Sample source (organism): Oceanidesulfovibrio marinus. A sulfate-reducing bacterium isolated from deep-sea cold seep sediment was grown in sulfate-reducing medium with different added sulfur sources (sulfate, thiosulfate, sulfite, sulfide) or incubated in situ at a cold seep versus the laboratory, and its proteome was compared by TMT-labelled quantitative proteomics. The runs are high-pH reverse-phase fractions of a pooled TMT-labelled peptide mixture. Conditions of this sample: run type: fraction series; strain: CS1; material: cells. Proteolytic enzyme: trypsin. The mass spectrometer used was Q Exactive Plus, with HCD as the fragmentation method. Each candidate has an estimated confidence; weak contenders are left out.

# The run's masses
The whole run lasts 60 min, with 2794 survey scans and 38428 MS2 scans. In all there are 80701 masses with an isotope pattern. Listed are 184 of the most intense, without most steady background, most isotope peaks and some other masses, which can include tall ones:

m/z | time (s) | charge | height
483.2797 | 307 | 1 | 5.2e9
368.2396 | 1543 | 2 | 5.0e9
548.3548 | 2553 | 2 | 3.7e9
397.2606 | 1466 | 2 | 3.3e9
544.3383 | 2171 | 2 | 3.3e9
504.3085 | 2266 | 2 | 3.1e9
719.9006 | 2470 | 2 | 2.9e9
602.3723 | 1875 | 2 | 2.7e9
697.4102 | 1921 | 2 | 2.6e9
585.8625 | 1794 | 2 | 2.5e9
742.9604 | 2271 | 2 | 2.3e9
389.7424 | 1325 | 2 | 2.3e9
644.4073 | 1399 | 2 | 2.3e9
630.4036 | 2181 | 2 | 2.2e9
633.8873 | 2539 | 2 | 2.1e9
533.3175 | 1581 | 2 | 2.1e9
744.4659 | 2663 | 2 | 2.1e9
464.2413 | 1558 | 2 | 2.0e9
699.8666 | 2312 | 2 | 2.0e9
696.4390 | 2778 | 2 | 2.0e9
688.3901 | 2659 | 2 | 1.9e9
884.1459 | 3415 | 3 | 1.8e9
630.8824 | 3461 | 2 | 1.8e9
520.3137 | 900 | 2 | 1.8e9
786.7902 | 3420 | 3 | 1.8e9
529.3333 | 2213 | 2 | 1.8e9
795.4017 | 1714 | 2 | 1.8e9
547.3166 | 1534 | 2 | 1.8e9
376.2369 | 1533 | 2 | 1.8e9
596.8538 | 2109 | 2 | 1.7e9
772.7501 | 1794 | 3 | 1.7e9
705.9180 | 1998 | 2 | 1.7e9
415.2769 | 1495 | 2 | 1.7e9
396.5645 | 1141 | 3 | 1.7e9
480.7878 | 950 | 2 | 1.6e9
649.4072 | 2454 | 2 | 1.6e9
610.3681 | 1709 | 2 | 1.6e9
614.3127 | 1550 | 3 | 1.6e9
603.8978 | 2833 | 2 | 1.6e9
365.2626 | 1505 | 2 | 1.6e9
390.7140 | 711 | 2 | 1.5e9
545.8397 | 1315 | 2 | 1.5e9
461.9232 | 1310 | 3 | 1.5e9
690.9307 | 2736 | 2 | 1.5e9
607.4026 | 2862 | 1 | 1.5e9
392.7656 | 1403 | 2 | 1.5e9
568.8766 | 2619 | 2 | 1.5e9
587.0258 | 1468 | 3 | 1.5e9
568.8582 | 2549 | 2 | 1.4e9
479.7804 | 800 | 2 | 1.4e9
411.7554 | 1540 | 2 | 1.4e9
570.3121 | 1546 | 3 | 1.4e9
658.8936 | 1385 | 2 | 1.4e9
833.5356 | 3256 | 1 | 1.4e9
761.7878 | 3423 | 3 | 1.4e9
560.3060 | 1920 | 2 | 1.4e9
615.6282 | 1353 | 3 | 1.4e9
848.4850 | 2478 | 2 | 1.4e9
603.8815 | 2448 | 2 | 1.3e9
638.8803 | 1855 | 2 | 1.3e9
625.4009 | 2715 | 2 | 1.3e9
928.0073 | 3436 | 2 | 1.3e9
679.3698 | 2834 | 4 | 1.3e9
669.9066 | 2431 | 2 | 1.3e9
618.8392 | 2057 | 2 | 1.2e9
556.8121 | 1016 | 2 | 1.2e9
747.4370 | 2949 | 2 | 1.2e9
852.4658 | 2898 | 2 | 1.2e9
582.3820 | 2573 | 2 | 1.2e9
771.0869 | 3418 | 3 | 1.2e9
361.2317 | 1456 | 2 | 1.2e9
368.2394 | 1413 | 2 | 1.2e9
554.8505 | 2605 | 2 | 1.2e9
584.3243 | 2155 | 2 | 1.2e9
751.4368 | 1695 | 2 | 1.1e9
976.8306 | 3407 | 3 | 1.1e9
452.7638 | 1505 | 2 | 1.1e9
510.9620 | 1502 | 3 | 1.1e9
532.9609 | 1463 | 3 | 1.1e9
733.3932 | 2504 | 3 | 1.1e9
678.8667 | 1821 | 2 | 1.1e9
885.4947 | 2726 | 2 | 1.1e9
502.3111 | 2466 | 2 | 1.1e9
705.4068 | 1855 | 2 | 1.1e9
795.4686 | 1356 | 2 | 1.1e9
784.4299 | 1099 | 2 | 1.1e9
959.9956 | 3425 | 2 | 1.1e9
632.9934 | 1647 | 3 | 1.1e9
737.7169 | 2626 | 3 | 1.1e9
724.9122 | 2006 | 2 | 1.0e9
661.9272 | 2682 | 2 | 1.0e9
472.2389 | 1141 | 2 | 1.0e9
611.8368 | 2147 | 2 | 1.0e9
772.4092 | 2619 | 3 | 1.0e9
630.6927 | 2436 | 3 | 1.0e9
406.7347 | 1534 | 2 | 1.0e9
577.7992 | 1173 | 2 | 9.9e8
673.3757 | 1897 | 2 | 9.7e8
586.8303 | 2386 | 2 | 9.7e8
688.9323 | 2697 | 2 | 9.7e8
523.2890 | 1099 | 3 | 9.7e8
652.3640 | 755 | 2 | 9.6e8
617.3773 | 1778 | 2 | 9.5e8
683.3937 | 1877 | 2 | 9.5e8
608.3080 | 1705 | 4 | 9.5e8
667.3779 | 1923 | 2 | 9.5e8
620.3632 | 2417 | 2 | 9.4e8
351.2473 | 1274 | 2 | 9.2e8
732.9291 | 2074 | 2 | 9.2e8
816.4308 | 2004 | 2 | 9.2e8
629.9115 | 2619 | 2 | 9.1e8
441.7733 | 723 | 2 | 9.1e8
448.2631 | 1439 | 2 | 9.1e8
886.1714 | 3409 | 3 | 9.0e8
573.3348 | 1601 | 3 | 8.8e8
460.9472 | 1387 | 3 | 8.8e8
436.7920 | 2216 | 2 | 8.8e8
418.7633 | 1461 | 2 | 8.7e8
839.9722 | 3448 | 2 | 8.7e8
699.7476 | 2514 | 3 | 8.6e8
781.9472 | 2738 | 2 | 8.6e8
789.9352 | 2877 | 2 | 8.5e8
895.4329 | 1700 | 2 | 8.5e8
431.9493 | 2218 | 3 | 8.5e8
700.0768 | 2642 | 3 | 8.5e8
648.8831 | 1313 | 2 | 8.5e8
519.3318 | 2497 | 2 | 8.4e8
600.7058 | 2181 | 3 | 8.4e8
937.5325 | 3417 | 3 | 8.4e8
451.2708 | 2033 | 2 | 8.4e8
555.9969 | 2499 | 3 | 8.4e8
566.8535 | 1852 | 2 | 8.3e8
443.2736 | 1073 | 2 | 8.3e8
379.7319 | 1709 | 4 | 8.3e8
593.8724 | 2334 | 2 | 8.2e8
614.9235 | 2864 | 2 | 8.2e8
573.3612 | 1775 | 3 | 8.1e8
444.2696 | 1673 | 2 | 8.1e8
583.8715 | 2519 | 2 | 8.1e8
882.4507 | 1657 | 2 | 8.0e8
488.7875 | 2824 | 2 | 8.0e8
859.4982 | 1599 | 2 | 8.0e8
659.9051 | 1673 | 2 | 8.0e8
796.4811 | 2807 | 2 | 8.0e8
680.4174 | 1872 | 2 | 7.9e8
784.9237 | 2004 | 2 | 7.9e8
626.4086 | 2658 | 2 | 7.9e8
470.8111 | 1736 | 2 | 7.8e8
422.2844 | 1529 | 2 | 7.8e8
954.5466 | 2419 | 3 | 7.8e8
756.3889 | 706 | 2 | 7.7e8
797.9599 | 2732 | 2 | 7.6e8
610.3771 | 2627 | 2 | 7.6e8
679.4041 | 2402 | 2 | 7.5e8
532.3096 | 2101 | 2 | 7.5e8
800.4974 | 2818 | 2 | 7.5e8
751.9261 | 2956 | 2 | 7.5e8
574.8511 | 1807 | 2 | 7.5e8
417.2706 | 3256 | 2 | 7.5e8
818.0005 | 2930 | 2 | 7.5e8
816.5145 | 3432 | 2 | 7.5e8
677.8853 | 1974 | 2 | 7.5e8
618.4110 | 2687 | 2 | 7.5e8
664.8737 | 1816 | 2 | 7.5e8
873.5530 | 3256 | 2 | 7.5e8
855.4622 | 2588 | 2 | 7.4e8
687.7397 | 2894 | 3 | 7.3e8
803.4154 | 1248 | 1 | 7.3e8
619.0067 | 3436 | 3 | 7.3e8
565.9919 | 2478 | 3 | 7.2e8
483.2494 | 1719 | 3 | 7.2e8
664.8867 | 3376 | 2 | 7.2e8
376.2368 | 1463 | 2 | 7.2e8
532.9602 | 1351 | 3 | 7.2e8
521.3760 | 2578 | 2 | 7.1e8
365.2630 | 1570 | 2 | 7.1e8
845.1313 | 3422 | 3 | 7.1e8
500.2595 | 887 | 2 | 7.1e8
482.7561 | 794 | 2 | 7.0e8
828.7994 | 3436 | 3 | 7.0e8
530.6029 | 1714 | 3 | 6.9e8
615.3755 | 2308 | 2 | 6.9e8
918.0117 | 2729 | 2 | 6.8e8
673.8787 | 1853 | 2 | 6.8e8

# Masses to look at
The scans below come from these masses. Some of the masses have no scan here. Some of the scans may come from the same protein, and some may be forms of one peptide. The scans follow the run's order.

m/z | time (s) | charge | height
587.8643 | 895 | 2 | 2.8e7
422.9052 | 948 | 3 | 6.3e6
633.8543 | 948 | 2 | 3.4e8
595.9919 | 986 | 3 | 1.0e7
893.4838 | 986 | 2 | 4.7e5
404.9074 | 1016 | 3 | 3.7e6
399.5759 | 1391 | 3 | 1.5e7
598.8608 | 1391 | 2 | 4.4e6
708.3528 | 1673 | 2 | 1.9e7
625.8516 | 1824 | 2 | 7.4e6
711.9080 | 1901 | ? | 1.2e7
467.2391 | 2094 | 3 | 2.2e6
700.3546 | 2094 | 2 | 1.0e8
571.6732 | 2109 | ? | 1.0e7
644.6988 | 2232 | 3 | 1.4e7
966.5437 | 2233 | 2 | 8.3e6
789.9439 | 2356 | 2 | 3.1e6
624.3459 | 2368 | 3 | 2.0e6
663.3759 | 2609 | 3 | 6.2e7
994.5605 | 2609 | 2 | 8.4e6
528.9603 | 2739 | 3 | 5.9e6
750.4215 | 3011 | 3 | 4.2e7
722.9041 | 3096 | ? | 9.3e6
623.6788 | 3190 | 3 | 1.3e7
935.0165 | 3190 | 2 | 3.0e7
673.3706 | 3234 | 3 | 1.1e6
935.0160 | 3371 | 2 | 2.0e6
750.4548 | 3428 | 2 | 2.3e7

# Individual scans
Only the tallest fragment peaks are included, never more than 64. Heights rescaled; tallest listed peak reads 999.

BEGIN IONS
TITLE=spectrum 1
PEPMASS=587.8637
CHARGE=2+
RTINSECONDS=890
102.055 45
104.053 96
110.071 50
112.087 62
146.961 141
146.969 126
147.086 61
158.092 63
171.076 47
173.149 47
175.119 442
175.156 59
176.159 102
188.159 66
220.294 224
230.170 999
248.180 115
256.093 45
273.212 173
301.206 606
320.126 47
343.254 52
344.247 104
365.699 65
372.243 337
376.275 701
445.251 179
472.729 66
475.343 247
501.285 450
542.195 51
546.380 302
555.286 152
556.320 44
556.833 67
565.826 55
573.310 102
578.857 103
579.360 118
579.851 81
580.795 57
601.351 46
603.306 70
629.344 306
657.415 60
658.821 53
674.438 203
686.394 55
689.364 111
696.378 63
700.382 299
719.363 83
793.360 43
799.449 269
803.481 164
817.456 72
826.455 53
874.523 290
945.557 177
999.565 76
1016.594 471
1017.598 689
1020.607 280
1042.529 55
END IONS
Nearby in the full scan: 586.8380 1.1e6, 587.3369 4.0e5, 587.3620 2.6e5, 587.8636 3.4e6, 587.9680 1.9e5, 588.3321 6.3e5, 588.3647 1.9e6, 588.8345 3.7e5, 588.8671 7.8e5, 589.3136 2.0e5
ID: (+229.16)-AAEQAVK(+229.16)
Assignment confidence: 99%
Other possibilities: -
Annotated peaks: 376.275: y1, 475.343: y2, 546.380: y3, 674.438: y4, 803.481: y5, 874.523: y6, 301.206: b1, 372.243: b2, 501.285: b3, 629.344: b4, 700.382: b5, 799.449: b6, 657.415: y4-NH3, 273.212: a1, 344.247: a2, 601.351: a4, 578.857: precursor-H2O++, 102.055: imm E, 230.170: intact tag, 579.360: precursor-H2O++ isotope

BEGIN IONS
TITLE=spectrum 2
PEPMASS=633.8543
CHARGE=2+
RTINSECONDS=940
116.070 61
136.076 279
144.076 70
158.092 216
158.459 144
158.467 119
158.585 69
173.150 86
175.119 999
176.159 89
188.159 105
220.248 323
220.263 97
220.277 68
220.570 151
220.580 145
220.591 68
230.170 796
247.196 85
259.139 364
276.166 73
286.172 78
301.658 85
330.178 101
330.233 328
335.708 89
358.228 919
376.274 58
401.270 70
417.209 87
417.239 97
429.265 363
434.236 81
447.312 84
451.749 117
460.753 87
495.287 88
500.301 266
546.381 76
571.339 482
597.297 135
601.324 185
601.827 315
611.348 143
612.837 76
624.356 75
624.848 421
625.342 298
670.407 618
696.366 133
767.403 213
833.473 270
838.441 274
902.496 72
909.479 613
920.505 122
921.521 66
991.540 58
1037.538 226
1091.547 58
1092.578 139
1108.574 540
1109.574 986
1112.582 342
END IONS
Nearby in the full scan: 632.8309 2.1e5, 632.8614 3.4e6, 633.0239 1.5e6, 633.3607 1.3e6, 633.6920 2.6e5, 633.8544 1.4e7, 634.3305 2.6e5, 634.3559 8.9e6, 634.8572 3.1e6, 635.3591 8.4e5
ID: (+229.16)-QAAAVYSATR
Assignment confidence: 99%
Other possibilities: -
Annotated peaks: 175.119: y1, 276.166: y2, 434.236: y4, 597.297: y5, 696.366: y6, 767.403: y7, 838.441: y8, 909.479: y9, 358.228: b1, 429.265: b2, 500.301: b3, 571.339: b4, 670.407: b5, 833.473: b6, 920.505: b7, 991.540: b8, 1092.578: b9, 158.092: y1-NH3, 259.139: y2-NH3, 330.178: y3-NH3, 417.209: y4-NH3, 902.496: b7-H2O, 330.233: a1, 401.270: a2, 624.848: precursor-H2O++, 625.342: precursor-NH3++, 136.076: imm Y, 230.170: intact tag

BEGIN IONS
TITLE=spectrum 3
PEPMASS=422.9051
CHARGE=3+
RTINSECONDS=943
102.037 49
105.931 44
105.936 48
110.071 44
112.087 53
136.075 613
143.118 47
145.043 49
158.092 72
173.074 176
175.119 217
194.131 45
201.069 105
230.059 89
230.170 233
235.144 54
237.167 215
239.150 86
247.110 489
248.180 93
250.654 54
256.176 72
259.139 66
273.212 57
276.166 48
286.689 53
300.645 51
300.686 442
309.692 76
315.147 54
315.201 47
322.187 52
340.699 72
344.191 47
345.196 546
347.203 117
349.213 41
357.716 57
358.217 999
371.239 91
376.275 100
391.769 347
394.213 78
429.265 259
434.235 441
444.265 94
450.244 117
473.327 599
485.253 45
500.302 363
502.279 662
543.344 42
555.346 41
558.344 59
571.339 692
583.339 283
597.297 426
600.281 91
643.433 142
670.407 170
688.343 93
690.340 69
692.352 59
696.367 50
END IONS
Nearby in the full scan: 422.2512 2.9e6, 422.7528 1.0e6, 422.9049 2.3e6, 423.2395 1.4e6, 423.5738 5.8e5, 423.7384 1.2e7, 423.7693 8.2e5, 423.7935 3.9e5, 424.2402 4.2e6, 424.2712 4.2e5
The same neutral mass as scan 2, at another charge and at about the same time. The peaks in common include that scan's b3, b4, b5, y1, y2, y4, y5 and y6.
ID: (+229.16)-QAAAVYSATR
Assignment confidence: 99%
Other possibilities: -
Annotated peaks: 175.119: y1, 276.166: y2, 347.203: y3, 434.235: y4, 597.297: y5, 696.367: y6, 429.265: b2, 500.302: b3, 571.339: b4, 670.407: b5, 158.092: y1-NH3, 259.139: y2-NH3, 543.344: a4, 112.087: imm R-NH3, 136.075: imm Y, 230.170: intact tag

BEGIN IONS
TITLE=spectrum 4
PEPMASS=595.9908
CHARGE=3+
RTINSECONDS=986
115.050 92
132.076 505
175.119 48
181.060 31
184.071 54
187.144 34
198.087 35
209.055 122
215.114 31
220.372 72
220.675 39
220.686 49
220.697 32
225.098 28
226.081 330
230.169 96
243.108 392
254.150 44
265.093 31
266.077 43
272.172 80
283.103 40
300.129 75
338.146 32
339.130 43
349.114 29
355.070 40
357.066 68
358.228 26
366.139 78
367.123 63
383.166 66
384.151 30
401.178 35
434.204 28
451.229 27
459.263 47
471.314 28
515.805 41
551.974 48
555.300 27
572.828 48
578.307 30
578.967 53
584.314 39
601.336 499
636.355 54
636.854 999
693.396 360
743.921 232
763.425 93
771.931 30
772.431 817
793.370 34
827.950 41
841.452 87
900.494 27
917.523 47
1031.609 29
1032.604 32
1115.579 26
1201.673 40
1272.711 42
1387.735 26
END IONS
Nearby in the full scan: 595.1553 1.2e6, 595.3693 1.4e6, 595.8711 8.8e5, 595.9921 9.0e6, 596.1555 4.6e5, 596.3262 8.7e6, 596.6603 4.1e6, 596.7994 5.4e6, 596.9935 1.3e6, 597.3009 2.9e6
ID: NQGTIAGNIC(+57.02)QK(+229.16)PR
Assignment confidence: 99%
Other possibilities: -
Annotated peaks: 175.119: y1, 272.172: y2, 917.523: y5, 459.263: y5++, 515.805: y6++, 572.828: y7++, 1201.673: y8, 601.336: y8++, 1272.711: y9, 636.854: y9++, 693.396: y10++, 743.921: y11++, 772.431: y12++, 243.108: b2, 300.129: b3, 401.178: b4, 900.494: y5-NH3, 763.425: y12-H2O++, 827.950: y13-NH3++, 225.098: b2-H2O, 226.081: b2-NH3, 283.103: b3-NH3, 383.166: b4-H2O, 384.151: b4-NH3, 215.114: a2, 230.169: intact tag

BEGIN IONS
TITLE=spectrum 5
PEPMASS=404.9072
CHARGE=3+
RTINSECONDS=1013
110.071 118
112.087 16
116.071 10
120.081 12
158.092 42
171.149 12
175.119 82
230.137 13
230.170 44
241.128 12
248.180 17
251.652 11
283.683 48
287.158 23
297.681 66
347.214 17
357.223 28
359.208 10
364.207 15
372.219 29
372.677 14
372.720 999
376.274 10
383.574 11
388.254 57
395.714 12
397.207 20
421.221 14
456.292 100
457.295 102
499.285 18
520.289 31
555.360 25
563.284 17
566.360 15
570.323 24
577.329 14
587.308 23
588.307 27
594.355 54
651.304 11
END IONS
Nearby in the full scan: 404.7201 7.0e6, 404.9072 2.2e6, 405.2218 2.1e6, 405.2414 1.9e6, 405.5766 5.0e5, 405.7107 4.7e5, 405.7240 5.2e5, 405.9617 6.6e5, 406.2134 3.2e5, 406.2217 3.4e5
ID: (+229.16)-INHVVVM(+15.99)R
Assignment confidence: 99%
Other possibilities: -
Annotated peaks: 175.119: y1, 421.221: y3, 520.289: y4, 457.295: b2, 594.355: b3, 297.681: b3++, 347.214: b4++, 158.092: y1-NH3, 357.223: y3-CH4SO, 456.292: y4-CH4SO, 555.360: y5-CH4SO, 577.329: b3-NH3, 566.360: a3, 383.574: precursor-CH4SO+++, 110.071: imm H, 112.087: imm R-NH3, 230.170: intact tag

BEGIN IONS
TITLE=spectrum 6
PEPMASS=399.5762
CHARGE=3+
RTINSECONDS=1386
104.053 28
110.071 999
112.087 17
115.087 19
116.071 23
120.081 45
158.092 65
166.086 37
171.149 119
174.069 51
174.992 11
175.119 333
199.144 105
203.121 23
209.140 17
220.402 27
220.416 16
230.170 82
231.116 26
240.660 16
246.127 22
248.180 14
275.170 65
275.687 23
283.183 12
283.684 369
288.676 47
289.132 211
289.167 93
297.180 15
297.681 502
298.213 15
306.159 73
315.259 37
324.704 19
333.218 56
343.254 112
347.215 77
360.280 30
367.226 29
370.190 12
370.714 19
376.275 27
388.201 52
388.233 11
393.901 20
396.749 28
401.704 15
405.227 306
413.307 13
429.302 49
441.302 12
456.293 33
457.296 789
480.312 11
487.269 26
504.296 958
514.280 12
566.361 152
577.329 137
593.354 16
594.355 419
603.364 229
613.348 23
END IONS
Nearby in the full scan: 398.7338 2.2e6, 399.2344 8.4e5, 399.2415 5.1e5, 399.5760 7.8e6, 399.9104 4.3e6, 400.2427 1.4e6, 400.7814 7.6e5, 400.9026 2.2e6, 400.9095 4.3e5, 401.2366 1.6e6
Relative to scan 5, the neutral mass is about 15.99 Da lighter. The peaks in common include that scan's b2, b3, b3++, b4++ and y1. Shifted by that mass: scan 5's y3 to 405.227, y4 to 504.296.
ID: (+229.16)-INHVVVMR
Assignment confidence: 99%
Other possibilities: -
Annotated peaks: 175.119: y1, 306.159: y2, 405.227: y3, 504.296: y4, 603.364: y5, 370.714: y6++, 343.254: b1, 457.296: b2, 594.355: b3, 297.681: b3++, 347.215: b4++, 396.749: b5++, 158.092: y1-NH3, 289.132: y2-NH3, 388.201: y3-NH3, 487.269: y4-NH3, 577.329: b3-NH3, 288.676: b3-H2O++, 289.167: b3-NH3++, 388.233: b5-NH3++, 315.259: a1, 429.302: a2, 566.361: a3, 393.901: precursor-NH3+++, 171.149: internal VV-CO, 199.144: internal VV, 203.121: internal VM-CO, 231.116: internal VM, 298.213: internal VVV, 104.053: imm M, 110.071: imm H, 112.087: imm R-NH3, 230.170: intact tag

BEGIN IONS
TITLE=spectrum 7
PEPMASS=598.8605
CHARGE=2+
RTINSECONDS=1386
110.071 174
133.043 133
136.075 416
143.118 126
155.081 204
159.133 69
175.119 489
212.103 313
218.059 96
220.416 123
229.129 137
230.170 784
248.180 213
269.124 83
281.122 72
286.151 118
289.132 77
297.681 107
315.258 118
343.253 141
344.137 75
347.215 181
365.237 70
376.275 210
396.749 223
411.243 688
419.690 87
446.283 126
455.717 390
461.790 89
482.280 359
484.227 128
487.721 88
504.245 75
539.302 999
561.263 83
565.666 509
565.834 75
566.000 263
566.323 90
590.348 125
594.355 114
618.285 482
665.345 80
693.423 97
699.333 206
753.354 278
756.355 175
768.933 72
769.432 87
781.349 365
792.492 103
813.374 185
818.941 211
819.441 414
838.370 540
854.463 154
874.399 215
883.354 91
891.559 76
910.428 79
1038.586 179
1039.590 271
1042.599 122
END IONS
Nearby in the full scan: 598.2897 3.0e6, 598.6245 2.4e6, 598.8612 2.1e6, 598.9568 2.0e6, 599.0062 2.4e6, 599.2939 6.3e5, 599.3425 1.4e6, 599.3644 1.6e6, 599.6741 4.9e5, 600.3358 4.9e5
The same neutral mass as scan 6, in a different charge state and at about the same time. Shared peaks include scan 6's b1, b3, b4++, b5++ and y1.
ID: (+229.16)-INHVVVMR
Assignment confidence: 99%
Other possibilities: -
Annotated peaks: 175.119: y1, 854.463: y7, 343.253: b1, 594.355: b3, 693.423: b4, 347.215: b4++, 792.492: b5, 396.749: b5++, 891.559: b6, 446.283: b6++, 289.132: y2-NH3, 315.258: a1, 590.348: precursor-NH3++, 110.071: imm H, 230.170: intact tag

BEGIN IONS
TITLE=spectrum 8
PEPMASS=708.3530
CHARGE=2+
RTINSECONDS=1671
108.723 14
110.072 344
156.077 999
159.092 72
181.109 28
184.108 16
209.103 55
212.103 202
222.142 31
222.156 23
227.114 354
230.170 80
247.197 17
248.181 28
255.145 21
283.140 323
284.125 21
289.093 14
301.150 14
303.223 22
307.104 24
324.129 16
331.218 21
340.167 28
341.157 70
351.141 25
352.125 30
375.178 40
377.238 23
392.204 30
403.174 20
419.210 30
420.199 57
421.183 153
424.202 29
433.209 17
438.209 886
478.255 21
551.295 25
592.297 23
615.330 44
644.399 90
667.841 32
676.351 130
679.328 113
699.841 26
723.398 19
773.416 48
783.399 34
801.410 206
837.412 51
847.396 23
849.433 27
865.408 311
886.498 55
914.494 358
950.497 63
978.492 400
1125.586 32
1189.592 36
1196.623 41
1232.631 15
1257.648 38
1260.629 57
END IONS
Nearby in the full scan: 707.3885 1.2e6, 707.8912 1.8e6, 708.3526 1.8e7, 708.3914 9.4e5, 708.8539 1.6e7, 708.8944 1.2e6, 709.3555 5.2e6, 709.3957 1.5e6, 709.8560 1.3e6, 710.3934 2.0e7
ID: (+229.16)-TM(+15.99)NSWIPNAH
Assignment confidence: 99%
Other possibilities: -
Annotated peaks: 156.077: y1, 227.114: y2, 341.157: y3, 438.209: y4, 551.295: y5, 331.218: b1, 478.255: b2, 592.297: b3, 679.328: b4, 865.408: b5, 978.492: b6, 1189.592: b8, 1260.629: b9, 209.103: y2-H2O, 324.129: y3-NH3, 420.199: y4-H2O, 421.183: y4-NH3, 615.330: b4-CH4SO, 801.410: b5-CH4SO, 847.396: b5-H2O, 914.494: b6-CH4SO, 1125.586: b8-CH4SO, 1196.623: b9-CH4SO, 303.223: a1, 837.412: a5, 950.497: a6, 1232.631: a9, 676.351: precursor-CH4SO++, 699.841: precursor-NH3++, 184.108: internal PN-CO, 212.103: internal PN, 283.140: internal PNA, 110.072: imm H, 159.092: imm W, 230.170: intact tag

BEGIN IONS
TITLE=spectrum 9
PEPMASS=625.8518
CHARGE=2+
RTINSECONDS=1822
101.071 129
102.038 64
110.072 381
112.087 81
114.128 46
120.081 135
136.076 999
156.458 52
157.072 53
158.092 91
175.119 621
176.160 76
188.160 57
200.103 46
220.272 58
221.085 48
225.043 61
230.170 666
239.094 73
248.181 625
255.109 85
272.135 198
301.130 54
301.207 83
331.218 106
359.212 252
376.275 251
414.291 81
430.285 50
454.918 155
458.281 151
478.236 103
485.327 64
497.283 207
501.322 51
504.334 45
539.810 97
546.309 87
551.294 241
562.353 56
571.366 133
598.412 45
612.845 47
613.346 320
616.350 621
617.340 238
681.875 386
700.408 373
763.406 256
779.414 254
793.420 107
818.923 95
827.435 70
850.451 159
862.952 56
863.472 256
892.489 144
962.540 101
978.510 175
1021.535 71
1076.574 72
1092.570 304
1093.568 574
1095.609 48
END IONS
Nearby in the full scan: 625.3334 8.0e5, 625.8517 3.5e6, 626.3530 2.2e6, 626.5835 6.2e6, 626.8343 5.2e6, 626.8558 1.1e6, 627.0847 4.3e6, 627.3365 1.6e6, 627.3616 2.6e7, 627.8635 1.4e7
ID: (+229.16)-EVLEYVNR
Assignment confidence: 99%
Other possibilities: -
Annotated peaks: 175.119: y1, 551.294: y4, 793.420: y6, 892.489: y7, 359.212: b1, 458.281: b2, 571.366: b3, 700.408: b4, 863.472: b5, 962.540: b6, 1076.574: b7, 158.092: y1-NH3, 272.135: y2-NH3, 331.218: a1, 430.285: a2, 617.340: precursor-NH3++, 112.087: imm R-NH3, 136.076: imm Y, 230.170: intact tag

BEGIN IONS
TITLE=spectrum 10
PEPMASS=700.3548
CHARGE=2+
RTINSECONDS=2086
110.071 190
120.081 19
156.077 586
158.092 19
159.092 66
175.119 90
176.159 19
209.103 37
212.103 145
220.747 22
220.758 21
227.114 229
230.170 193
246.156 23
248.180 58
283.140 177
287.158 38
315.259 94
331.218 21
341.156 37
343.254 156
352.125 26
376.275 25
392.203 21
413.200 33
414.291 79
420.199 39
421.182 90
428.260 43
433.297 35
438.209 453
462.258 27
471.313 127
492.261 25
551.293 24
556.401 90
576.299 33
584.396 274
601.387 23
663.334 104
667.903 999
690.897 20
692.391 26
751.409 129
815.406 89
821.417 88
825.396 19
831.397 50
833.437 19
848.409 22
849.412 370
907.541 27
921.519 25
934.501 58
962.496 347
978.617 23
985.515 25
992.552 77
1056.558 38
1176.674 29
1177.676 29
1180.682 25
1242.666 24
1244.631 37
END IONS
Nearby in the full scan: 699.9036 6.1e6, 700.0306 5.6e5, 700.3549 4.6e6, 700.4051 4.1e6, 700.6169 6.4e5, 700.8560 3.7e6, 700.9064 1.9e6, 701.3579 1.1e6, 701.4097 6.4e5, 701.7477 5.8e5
Against scan 8, the neutral mass is about 16.00 Da lighter. Shared peaks include scan 8's b1, y1, y2, y3, y4 and y5. Moved by the same mass: scan 8's b2 to 462.258, b3 to 576.299, b4 to 663.334, b5 to 849.412, b6 to 962.496.
ID: (+229.16)-TMNSWIPNAH
Assignment confidence: 99%
Other possibilities: -
Annotated peaks: 156.077: y1, 227.114: y2, 341.156: y3, 438.209: y4, 551.293: y5, 331.218: b1, 462.258: b2, 576.299: b3, 663.334: b4, 849.412: b5, 962.496: b6, 1244.631: b9, 209.103: y2-H2O, 420.199: y4-H2O, 421.182: y4-NH3, 831.397: b5-H2O, 821.417: a5, 934.501: a6, 212.103: internal PN, 283.140: internal PNA, 110.071: imm H, 159.092: imm W, 230.170: intact tag

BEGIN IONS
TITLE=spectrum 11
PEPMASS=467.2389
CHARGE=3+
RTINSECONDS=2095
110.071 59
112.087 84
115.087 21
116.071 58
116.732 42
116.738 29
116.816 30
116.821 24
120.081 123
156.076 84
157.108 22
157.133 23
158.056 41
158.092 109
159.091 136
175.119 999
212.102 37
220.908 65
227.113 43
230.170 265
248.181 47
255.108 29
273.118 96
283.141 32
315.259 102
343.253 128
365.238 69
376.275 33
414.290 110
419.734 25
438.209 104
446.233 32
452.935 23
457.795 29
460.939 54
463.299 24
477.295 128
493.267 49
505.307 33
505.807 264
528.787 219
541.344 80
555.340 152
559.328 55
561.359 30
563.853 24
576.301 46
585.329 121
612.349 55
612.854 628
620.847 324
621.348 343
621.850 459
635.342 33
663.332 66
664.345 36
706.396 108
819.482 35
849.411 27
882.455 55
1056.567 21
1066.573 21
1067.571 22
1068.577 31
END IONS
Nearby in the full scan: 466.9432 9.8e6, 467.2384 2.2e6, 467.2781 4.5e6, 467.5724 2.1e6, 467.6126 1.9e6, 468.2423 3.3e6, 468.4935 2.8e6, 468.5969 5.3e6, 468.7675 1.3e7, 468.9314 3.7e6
The same neutral mass as scan 10, in a different charge state and at about the same time. The peaks in common include scan 10's b3, b4, b5, y1, y2 and y4.
ID: (+229.16)-TMNSWIPNAH
Assignment confidence: 75%
Other possibilities: -
Annotated peaks: 156.076: y1, 227.113: y2, 438.209: y4, 576.301: b3, 663.332: b4, 849.411: b5, 110.071: imm H, 159.091: imm W, 230.170: intact tag

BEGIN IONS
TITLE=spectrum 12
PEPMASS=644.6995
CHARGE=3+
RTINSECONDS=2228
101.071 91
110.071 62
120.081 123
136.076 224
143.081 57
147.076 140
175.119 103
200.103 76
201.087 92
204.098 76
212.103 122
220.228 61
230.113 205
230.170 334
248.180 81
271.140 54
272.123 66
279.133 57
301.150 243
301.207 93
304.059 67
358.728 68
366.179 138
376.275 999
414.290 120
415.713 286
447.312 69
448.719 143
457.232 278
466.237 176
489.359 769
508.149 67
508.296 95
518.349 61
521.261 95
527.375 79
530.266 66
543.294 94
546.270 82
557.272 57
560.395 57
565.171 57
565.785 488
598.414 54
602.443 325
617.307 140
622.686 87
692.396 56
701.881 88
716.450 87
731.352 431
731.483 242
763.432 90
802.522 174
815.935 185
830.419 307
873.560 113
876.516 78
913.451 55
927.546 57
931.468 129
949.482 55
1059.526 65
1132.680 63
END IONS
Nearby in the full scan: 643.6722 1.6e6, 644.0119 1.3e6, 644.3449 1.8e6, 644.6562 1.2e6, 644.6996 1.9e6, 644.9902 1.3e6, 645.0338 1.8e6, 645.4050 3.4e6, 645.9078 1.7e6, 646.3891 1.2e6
ID: (+229.16)-SDNANVTQAAELIK(+229.16)
Assignment confidence: 99%
Other possibilities: -
Annotated peaks: 376.275: y1, 489.359: y2, 602.443: y3, 731.483: y4, 802.522: y5, 873.560: y6, 546.270: b3, 617.307: b4, 731.352: b5, 830.419: b6, 931.468: b7, 1059.526: b8, 913.451: b7-H2O, 271.140: internal QAA, 272.123: internal AAE, 301.150: internal TQA, 101.071: imm Q, 230.170: intact tag
Probable co-eluting peptide: (+229.16)-AIIAAMNK(+229.16), charge 2, m/z 645.40; its peaks: 414.290: b2, 527.375: b3, 598.414: b4, 692.396: y4, 763.432: y5, 876.516: y6

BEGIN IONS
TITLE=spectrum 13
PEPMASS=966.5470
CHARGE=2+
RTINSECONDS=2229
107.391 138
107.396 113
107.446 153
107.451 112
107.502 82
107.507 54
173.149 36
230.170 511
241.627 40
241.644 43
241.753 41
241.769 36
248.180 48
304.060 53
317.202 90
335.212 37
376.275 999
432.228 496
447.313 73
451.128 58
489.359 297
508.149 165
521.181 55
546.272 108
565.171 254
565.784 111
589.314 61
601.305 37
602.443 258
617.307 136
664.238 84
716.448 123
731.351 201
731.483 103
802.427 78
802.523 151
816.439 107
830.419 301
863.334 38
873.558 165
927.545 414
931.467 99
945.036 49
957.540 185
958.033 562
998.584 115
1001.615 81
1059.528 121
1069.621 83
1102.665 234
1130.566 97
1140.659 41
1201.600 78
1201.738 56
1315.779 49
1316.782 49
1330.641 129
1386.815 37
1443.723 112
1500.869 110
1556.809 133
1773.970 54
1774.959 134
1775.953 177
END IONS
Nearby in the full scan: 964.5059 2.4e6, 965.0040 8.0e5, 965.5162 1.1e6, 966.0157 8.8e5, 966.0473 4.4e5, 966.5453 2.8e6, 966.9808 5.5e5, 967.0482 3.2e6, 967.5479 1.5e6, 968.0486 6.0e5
The same neutral mass as scan 12, at another charge and at about the same time. Shared peaks include that scan's b7, b8, y1, y2, y3, y4, y5 and y6.
ID: (+229.16)-SDNANVTQAAELIK(+229.16)
Assignment confidence: 99%
Other possibilities: -
Annotated peaks: 376.275: y1, 489.359: y2, 602.443: y3, 731.483: y4, 802.523: y5, 873.558: y6, 1001.615: y7, 1102.665: y8, 1201.738: y9, 1315.779: y10, 1386.815: y11, 1500.869: y12, 317.202: b1, 432.228: b2, 546.272: b3, 617.307: b4, 731.351: b5, 830.419: b6, 931.467: b7, 1059.528: b8, 1130.566: b9, 1201.600: b10, 1330.641: b11, 1443.723: b12, 1556.809: b13, 589.314: a4, 802.427: a6, 957.540: precursor-H2O++, 958.033: precursor-NH3++, 230.170: intact tag, 1316.782: y10 isotope

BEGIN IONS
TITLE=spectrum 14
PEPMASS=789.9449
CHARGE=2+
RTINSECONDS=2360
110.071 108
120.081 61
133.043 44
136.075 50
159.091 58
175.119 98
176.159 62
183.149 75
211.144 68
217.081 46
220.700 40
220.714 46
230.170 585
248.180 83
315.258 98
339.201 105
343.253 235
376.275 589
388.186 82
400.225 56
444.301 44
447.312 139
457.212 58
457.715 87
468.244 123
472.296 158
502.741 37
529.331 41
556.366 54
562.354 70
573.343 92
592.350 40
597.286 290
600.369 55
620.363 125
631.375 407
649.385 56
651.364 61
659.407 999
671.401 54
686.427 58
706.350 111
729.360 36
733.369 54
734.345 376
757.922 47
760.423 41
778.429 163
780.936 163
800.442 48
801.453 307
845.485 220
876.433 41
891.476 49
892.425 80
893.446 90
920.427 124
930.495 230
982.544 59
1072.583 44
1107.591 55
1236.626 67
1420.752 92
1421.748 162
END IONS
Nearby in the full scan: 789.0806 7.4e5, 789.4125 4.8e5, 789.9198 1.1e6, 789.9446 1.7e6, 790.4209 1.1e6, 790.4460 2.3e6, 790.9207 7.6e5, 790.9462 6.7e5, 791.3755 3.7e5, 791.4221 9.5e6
ID: (+229.16)-LETLDEW(+15.99)AK(+229.16)
Assignment confidence: 90%
Other possibilities: -
Annotated peaks: 376.275: y1, 447.312: y2, 649.385: y3, 778.429: y4, 893.446: y5, 1107.591: y7, 1236.626: y8, 343.253: b1, 472.296: b2, 573.343: b3, 686.427: b4, 801.453: b5, 930.495: b6, 631.375: y3-H2O, 760.423: y4-H2O, 876.433: y5-NH3, 315.258: a1, 444.301: a2, 780.936: precursor-H2O++, 159.091: imm W, 230.170: intact tag

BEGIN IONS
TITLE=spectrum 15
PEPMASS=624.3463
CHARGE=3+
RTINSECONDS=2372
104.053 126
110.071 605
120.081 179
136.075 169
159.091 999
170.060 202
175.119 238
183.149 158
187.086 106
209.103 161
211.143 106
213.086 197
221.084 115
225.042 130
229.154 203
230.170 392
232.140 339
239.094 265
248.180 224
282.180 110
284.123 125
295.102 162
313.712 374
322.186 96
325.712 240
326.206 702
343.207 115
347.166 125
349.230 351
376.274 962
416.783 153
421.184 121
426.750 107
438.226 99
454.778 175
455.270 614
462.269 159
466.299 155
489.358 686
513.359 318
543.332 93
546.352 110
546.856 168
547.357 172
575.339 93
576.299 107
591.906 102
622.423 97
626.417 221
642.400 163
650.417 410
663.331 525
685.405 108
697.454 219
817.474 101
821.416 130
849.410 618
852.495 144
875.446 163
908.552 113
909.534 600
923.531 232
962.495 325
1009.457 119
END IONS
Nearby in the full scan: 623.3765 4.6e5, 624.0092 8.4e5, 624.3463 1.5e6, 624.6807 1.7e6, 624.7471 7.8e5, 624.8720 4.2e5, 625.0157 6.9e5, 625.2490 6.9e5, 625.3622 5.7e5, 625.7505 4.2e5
Relative to scan 10, this peptide measures about 471.32 Da heavier. The peaks in common include that scan's b3, b4, b5 and b6. Shifted by that mass: that scan's y4 to 909.534 (y6 here).
ID: (+229.16)-TMNSWIPN(+0.98)AHIK(+229.16)
Assignment confidence: 98%
Other possibilities: -
Annotated peaks: 376.274: y1, 489.358: y2, 626.417: y3, 313.712: y3++, 697.454: y4, 349.230: y4++, 909.534: y6, 455.270: y6++, 576.299: b3, 663.331: b4, 849.410: b5, 962.495: b6, 821.416: a5, 183.149: internal IP-CO, 209.103: internal AH, 211.143: internal IP, 213.086: internal PN(+0.98), 284.123: internal PN(+0.98)A, 322.186: internal AHI, 421.184: internal PN(+0.98)AH, 104.053: imm M, 110.071: imm H, 159.091: imm W, 230.170: intact tag

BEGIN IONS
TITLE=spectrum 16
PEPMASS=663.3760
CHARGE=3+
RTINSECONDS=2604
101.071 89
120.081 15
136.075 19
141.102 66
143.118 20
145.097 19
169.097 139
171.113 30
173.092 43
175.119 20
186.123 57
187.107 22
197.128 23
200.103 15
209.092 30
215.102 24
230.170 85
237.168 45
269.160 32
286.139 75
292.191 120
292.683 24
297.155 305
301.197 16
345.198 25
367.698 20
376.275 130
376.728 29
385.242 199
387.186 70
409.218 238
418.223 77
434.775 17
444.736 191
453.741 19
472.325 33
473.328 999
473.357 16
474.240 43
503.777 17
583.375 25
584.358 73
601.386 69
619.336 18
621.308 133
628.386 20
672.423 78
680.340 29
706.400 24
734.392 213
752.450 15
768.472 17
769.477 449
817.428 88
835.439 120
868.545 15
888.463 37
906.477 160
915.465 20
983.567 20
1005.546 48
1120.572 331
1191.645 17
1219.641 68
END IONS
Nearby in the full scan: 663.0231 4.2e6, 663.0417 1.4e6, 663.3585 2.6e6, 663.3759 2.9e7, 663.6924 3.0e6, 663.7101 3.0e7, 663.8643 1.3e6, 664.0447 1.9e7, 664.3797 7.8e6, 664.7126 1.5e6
ID: (+229.16)-DEFITAVDVPAQPK(+229.16)
Assignment confidence: 99%
Other possibilities: -
Annotated peaks: 376.275: y1, 473.328: y2, 237.168: y2++, 601.386: y3, 301.197: y3++, 672.423: y4, 769.477: y5, 385.242: y5++, 868.545: y6, 434.775: y6++, 983.567: y7, 345.198: b1, 474.240: b2, 621.308: b3, 734.392: b4, 835.439: b5, 906.477: b6, 1005.546: b7, 1120.572: b8, 1219.641: b9, 583.375: y3-H2O, 584.358: y3-NH3, 292.683: y3-NH3++, 752.450: y5-NH3, 376.728: y5-NH3++, 817.428: b5-H2O, 888.463: b6-H2O, 706.400: a4, 1191.645: a9, 141.102: internal PA-CO, 143.118: internal AV-CO, 145.097: internal TA-CO, 169.097: internal PA, 171.113: internal AV, 173.092: internal TA, 187.107: internal VD-CO, 197.128: internal VP, 200.103: internal AQ, 215.102: internal VD, 286.139: internal AVD, 297.155: internal PAQ, 387.186: internal TAVD, 101.071: imm Q, 120.081: imm F, 230.170: intact tag

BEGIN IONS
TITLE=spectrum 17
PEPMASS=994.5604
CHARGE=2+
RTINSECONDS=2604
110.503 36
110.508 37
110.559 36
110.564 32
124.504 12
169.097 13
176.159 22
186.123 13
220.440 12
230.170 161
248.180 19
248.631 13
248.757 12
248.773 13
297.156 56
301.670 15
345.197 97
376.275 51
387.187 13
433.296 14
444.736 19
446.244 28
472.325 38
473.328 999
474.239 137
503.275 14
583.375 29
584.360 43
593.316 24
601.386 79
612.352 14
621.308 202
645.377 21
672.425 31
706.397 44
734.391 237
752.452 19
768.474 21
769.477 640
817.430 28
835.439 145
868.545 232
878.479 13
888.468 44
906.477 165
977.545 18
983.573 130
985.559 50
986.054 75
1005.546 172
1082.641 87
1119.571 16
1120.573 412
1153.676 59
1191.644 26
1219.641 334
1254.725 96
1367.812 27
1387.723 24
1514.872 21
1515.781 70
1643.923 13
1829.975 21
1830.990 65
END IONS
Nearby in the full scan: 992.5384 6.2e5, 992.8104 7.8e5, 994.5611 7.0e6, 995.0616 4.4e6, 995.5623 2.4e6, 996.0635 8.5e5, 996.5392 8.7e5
Same neutral mass as scan 16, in a different charge state and at about the same time. Shared peaks include that scan's b9, y1, y2, y3, y4, y5, y6 and y7.
ID: (+229.16)-DEFITAVDVPAQPK(+229.16)
Assignment confidence: 99%
Other possibilities: -
Annotated peaks: 376.275: y1, 473.328: y2, 601.386: y3, 672.425: y4, 769.477: y5, 868.545: y6, 983.573: y7, 1082.641: y8, 1153.676: y9, 1254.725: y10, 1367.812: y11, 1514.872: y12, 1643.923: y13, 345.197: b1, 474.239: b2, 621.308: b3, 734.391: b4, 835.439: b5, 906.477: b6, 1005.546: b7, 1120.573: b8, 1219.641: b9, 1387.723: b11, 1515.781: b12, 583.375: y3-H2O, 584.360: y3-NH3, 752.452: y5-NH3, 817.430: b5-H2O, 888.468: b6-H2O, 446.244: a2, 593.316: a3, 706.397: a4, 878.479: a6, 977.545: a7, 1191.644: a9, 985.559: precursor-H2O++, 986.054: precursor-NH3++, 169.097: internal PA, 297.156: internal PAQ, 387.187: internal TAVD, 230.170: intact tag

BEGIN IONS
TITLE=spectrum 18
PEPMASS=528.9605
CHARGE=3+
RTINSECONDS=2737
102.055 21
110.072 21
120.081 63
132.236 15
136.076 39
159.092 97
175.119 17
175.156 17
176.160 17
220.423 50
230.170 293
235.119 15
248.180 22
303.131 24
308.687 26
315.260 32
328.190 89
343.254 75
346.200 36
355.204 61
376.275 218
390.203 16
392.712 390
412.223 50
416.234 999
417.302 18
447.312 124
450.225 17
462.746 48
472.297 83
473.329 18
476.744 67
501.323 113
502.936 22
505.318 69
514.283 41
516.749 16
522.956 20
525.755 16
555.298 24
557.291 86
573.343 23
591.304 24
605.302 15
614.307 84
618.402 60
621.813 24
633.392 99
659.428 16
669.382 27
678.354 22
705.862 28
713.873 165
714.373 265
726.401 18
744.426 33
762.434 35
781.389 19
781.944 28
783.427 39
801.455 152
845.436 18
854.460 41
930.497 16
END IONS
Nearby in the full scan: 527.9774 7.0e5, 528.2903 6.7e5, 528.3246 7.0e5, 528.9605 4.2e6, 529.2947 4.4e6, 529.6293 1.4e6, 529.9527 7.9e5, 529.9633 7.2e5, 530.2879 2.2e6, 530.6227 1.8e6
Against scan 14, this peptide measures about 5.98 Da heavier. Recurring here: scan 14's b1, b2, b3, b5, y1 and y2.
ID: (+229.16)-LETLDEWAK(+229.16) + a sodium ion in place of a proton (+21.982 Da) (site open)
Assignment confidence: 90%
Other possibilities: -
Annotated peaks: 376.275: y1, 447.312: y2, 633.392: y3, 392.712: y4++, 450.225: y5++, 557.291: y7++, 621.813: y8++, 343.254: b1, 472.297: b2, 573.343: b3, 801.455: b5, 308.687: y3-NH3++, 315.260: a1, 522.956: precursor-H2O+++, 102.055: imm E, 159.092: imm W, 230.170: intact tag

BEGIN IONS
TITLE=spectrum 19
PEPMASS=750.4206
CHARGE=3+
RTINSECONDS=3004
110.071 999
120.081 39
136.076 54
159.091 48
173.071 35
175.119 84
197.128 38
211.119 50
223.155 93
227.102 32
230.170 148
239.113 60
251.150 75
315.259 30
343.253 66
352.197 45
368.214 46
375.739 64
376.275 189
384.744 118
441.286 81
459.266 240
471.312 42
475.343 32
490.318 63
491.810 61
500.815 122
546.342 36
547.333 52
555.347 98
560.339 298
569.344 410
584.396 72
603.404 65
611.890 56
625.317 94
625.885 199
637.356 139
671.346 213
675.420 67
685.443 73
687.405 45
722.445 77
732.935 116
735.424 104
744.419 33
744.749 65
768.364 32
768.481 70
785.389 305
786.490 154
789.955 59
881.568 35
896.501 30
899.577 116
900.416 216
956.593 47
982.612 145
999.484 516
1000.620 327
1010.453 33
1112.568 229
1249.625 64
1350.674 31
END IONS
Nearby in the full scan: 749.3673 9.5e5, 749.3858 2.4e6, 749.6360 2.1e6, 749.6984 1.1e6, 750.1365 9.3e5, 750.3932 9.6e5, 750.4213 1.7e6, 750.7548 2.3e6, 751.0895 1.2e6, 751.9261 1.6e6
ID: (+229.16)-IGALTTLTHIVDNPDVNAR
Assignment confidence: 99%
Other possibilities: -
Annotated peaks: 175.119: y1, 459.266: y4, 671.346: y6, 785.389: y7, 900.416: y8, 999.484: y9, 1112.568: y10, 1249.625: y11, 625.317: y11++, 1350.674: y12, 343.253: b1, 471.312: b3, 584.396: b4, 685.443: b5, 786.490: b6, 899.577: b7, 1000.620: b8, 569.344: b9++, 625.885: b10++, 675.420: b11++, 732.935: b12++, 789.955: b13++, 768.364: y7-NH3, 768.481: b6-H2O, 881.568: b7-H2O, 982.612: b8-H2O, 560.339: b9-H2O++, 315.259: a1, 744.419: precursor-H2O+++, 744.749: precursor-NH3+++, 211.119: internal TH-CO, 223.155: internal HI-CO, 239.113: internal TH, 251.150: internal HI, 352.197: internal LTH, 110.071: imm H, 230.170: intact tag

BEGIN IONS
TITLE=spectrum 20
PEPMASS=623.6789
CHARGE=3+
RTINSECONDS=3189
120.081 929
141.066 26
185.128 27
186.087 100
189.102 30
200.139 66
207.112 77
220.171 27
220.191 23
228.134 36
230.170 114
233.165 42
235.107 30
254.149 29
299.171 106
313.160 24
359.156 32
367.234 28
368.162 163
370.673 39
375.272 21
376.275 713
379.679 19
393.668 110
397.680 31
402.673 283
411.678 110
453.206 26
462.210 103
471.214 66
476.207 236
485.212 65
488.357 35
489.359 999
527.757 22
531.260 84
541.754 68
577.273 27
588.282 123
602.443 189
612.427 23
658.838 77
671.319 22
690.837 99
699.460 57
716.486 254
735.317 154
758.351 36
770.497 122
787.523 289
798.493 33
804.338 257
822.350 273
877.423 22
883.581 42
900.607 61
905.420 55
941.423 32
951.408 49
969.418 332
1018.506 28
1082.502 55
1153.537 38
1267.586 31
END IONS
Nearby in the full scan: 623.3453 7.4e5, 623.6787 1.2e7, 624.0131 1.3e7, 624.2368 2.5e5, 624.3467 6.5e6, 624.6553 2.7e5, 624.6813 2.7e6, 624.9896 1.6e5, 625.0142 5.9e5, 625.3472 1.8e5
ID: (+229.16)-GEDGM(+15.99)SFIANLLK(+229.16)
Assignment confidence: 99%
Other possibilities: -
Annotated peaks: 376.275: y1, 489.359: y2, 602.443: y3, 716.486: y4, 787.523: y5, 900.607: y6, 531.260: b3, 588.282: b4, 735.317: b5, 822.350: b6, 969.418: b7, 1082.502: b8, 1153.537: b9, 1267.586: b10, 699.460: y4-NH3, 770.497: y5-NH3, 883.581: y6-NH3, 671.319: b5-CH4SO, 758.351: b6-CH4SO, 804.338: b6-H2O, 905.420: b7-CH4SO, 951.408: b7-H2O, 1018.506: b8-CH4SO, 941.423: a7, 185.128: internal IA, 186.087: internal AN, 200.139: internal NL-CO, 207.112: internal SF-CO, 228.134: internal NL, 235.107: internal SF, 299.171: internal IAN, 120.081: imm F, 230.170: intact tag

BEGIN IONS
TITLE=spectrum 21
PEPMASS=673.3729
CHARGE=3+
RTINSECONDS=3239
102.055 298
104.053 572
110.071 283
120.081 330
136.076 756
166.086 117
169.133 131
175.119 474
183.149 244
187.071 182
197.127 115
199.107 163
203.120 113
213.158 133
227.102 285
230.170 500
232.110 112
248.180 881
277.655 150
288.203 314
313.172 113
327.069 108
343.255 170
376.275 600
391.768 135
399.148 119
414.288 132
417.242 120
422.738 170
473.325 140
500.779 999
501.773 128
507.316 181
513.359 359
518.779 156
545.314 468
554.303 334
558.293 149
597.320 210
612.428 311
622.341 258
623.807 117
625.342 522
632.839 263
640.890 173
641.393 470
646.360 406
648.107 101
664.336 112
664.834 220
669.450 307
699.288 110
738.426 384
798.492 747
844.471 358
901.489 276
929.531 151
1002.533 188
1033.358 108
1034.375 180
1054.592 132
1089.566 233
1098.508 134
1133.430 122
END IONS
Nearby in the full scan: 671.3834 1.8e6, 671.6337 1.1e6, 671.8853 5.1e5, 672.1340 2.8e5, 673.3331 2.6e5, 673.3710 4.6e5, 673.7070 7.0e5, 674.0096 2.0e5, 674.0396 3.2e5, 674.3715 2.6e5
ID: (+229.16)-LAVVGEMSTYLAHEIR
Assignment confidence: 99%
Other possibilities: -
Annotated peaks: 175.119: y1, 288.203: y2, 417.242: y3, 554.303: y4, 277.655: y4++, 625.342: y5, 313.172: y5++, 738.426: y6, 901.489: y7, 1002.533: y8, 501.773: y8++, 1089.566: y9, 343.255: b1, 414.288: b2, 513.359: b3, 612.428: b4, 669.450: b5, 798.492: b6, 929.531: b7, 187.071: internal GE, 102.055: imm E, 104.053: imm M, 110.071: imm H, 136.076: imm Y, 230.170: intact tag

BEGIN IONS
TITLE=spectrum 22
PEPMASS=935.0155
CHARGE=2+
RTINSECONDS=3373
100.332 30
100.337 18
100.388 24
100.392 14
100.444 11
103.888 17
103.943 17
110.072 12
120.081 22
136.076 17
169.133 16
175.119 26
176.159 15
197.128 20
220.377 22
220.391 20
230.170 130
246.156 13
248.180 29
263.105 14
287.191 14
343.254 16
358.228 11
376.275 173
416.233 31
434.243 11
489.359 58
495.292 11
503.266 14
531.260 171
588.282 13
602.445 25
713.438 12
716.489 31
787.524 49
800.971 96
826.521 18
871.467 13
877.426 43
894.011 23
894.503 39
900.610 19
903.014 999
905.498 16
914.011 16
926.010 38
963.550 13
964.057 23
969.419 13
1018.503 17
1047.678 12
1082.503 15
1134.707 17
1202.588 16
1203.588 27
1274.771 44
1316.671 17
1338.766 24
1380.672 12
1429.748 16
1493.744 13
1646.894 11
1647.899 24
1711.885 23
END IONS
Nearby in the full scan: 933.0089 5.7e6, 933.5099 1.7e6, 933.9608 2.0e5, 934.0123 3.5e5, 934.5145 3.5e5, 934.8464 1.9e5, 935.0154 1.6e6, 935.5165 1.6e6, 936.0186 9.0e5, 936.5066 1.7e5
Same neutral mass as scan 20, in a different charge state, but 3 min later. Shared peaks include that scan's b7, b8, y1, y2, y3, y4, y5 and y6.
ID: (+229.16)-GEDGM(+15.99)SFIANLLK(+229.16)
Assignment confidence: 99%
Other possibilities: -
Annotated peaks: 376.275: y1, 489.359: y2, 602.445: y3, 716.489: y4, 787.524: y5, 900.610: y6, 1047.678: y7, 1134.707: y8, 1338.766: y10, 287.191: b1, 416.233: b2, 531.260: b3, 588.282: b4, 969.419: b7, 1082.503: b8, 1380.672: b11, 1493.744: b12, 1274.771: y10-CH4SO, 1018.503: b8-CH4SO, 1203.588: b10-CH4SO, 1316.671: b11-CH4SO, 1429.748: b12-CH4SO, 503.266: a3, 903.014: precursor-CH4SO++, 926.010: precursor-H2O++, 120.081: imm F, 230.170: intact tag

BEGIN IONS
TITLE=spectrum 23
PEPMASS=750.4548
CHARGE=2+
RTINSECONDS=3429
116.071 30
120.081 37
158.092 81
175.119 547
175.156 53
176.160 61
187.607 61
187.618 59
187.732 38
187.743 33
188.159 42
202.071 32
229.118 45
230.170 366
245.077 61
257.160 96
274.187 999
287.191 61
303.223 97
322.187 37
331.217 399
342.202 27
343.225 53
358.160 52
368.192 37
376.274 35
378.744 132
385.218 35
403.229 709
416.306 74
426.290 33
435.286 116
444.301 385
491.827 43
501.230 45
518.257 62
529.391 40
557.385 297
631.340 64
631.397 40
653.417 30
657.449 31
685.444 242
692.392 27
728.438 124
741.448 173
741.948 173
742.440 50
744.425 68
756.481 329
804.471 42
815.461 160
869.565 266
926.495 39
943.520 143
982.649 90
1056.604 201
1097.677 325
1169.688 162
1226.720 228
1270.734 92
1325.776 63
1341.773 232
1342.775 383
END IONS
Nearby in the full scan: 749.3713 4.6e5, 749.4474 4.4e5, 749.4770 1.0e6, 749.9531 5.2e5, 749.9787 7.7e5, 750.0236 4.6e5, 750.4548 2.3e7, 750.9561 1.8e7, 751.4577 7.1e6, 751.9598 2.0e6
ID: (+229.16)-TLLQAIIDEVR
Assignment confidence: 99%
Other possibilities: -
Annotated peaks: 175.119: y1, 274.187: y2, 403.229: y3, 518.257: y4, 631.340: y5, 744.425: y6, 815.461: y7, 943.520: y8, 1056.604: y9, 1169.688: y10, 331.217: b1, 444.301: b2, 557.385: b3, 685.444: b4, 756.481: b5, 869.565: b6, 982.649: b7, 1097.677: b8, 1226.720: b9, 1325.776: b10, 158.092: y1-NH3, 257.160: y2-NH3, 385.218: y3-H2O, 501.230: y4-NH3, 926.495: y8-NH3, 426.290: b2-H2O, 303.223: a1, 416.306: a2, 529.391: a3, 657.449: a4, 741.448: precursor-H2O++, 229.118: internal ID, 245.077: internal DE, 342.202: internal IID, 358.160: internal IDE, 230.170: intact tag, 741.948: precursor-H2O++ isotope

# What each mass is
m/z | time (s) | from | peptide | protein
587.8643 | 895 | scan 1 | (+229.16)-AAEQAVK(+229.16) | Transaldolase (A0ABX6NLS1)
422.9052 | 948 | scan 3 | (+229.16)-QAAAVYSATR | Transaldolase (A0ABX6NLS1)
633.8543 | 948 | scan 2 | (+229.16)-QAAAVYSATR | Transaldolase (A0ABX6NLS1)
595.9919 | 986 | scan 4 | NQGTIAGNIC(+57.02)QK(+229.16)PR | Xanthine dehydrogenase family protein subunit M (A0A6P1ZIL5)
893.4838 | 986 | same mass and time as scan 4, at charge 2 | NQGTIAGNIC(+57.02)QK(+229.16)PR | Xanthine dehydrogenase family protein subunit M (A0A6P1ZIL5)
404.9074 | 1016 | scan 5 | (+229.16)-INHVVVM(+15.99)R | histidine kinase (A0A6P1ZC64)
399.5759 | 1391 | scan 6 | (+229.16)-INHVVVMR | histidine kinase (A0A6P1ZC64)
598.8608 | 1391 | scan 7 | (+229.16)-INHVVVMR | histidine kinase (A0A6P1ZC64)
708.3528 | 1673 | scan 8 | (+229.16)-TM(+15.99)NSWIPNAH | Transaldolase (A0ABX6NLS1)
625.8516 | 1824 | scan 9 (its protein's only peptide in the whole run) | (+229.16)-EVLEYVNR | Undecaprenyl-phosphate glucose phosphotransferase (A0ABX6NKF9) (rests on one peptide)
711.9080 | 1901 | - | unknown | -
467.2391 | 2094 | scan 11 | (+229.16)-TMNSWIPNAH (uncertain) | Transaldolase (A0ABX6NLS1), if the peptide is right
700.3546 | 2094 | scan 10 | (+229.16)-TMNSWIPNAH | Transaldolase (A0ABX6NLS1)
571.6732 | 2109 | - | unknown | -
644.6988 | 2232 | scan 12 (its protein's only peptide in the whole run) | (+229.16)-SDNANVTQAAELIK(+229.16) | PAS domain-containing sensor histidine kinase (A0ABX6NH37) (rests on one peptide)
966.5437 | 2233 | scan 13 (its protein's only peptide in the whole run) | (+229.16)-SDNANVTQAAELIK(+229.16) | PAS domain-containing sensor histidine kinase (A0ABX6NH37) (rests on one peptide)
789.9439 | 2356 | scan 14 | (+229.16)-LETLDEW(+15.99)AK(+229.16) | Transaldolase (A0ABX6NLS1)
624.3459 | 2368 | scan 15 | (+229.16)-TMNSWIPN(+0.98)AHIK(+229.16) | Transaldolase (A0ABX6NLS1)
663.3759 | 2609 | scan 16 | (+229.16)-DEFITAVDVPAQPK(+229.16) | Xanthine dehydrogenase family protein subunit M (A0A6P1ZIL5)
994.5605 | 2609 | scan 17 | (+229.16)-DEFITAVDVPAQPK(+229.16) | Xanthine dehydrogenase family protein subunit M (A0A6P1ZIL5)
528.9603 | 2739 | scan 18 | (+229.16)-LETLDEWAK(+229.16) with a sodium ion in place of a proton (+21.982 Da) (unlocalised) | Transaldolase (A0ABX6NLS1)
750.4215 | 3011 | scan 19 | (+229.16)-IGALTTLTHIVDNPDVNAR | Xanthine dehydrogenase family protein subunit M (A0A6P1ZIL5)
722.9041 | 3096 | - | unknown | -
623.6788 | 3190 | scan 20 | (+229.16)-GEDGM(+15.99)SFIANLLK(+229.16) | Transaldolase (A0ABX6NLS1)
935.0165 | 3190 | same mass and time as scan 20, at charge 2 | (+229.16)-GEDGM(+15.99)SFIANLLK(+229.16) | Transaldolase (A0ABX6NLS1)
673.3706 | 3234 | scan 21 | (+229.16)-LAVVGEMSTYLAHEIR | histidine kinase (A0A6P1ZC64)
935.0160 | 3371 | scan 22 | (+229.16)-GEDGM(+15.99)SFIANLLK(+229.16) | Transaldolase (A0ABX6NLS1)
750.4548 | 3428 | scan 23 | (+229.16)-TLLQAIIDEVR | histidine kinase (A0A6P1ZC64)

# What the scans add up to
- Scans 1, 2, 3, 8, 10, 14, 15, 18, 20 and 22: 6 peptides of Transaldolase (E8L03_20695, A0ABX6NLS1). These scans cover residues 102-113, 123-129, 144-153, 173-185 and 222-230 of its 288 residues. Scan 11 may belong here too.
- Scans 4, 16, 17 and 19: 3 peptides of Xanthine dehydrogenase family protein subunit M (DQK91_14280, A0A6P1ZIL5). These scans cover residues 70-88, 106-119 and 207-220 of its 326 residues.
- Scans 5, 6, 7, 21 and 23: 3 peptides of histidine kinase (DQK91_18415, A0A6P1ZC64). These scans cover residues 152-162, 261-268 and 287-302 of its 541 residues.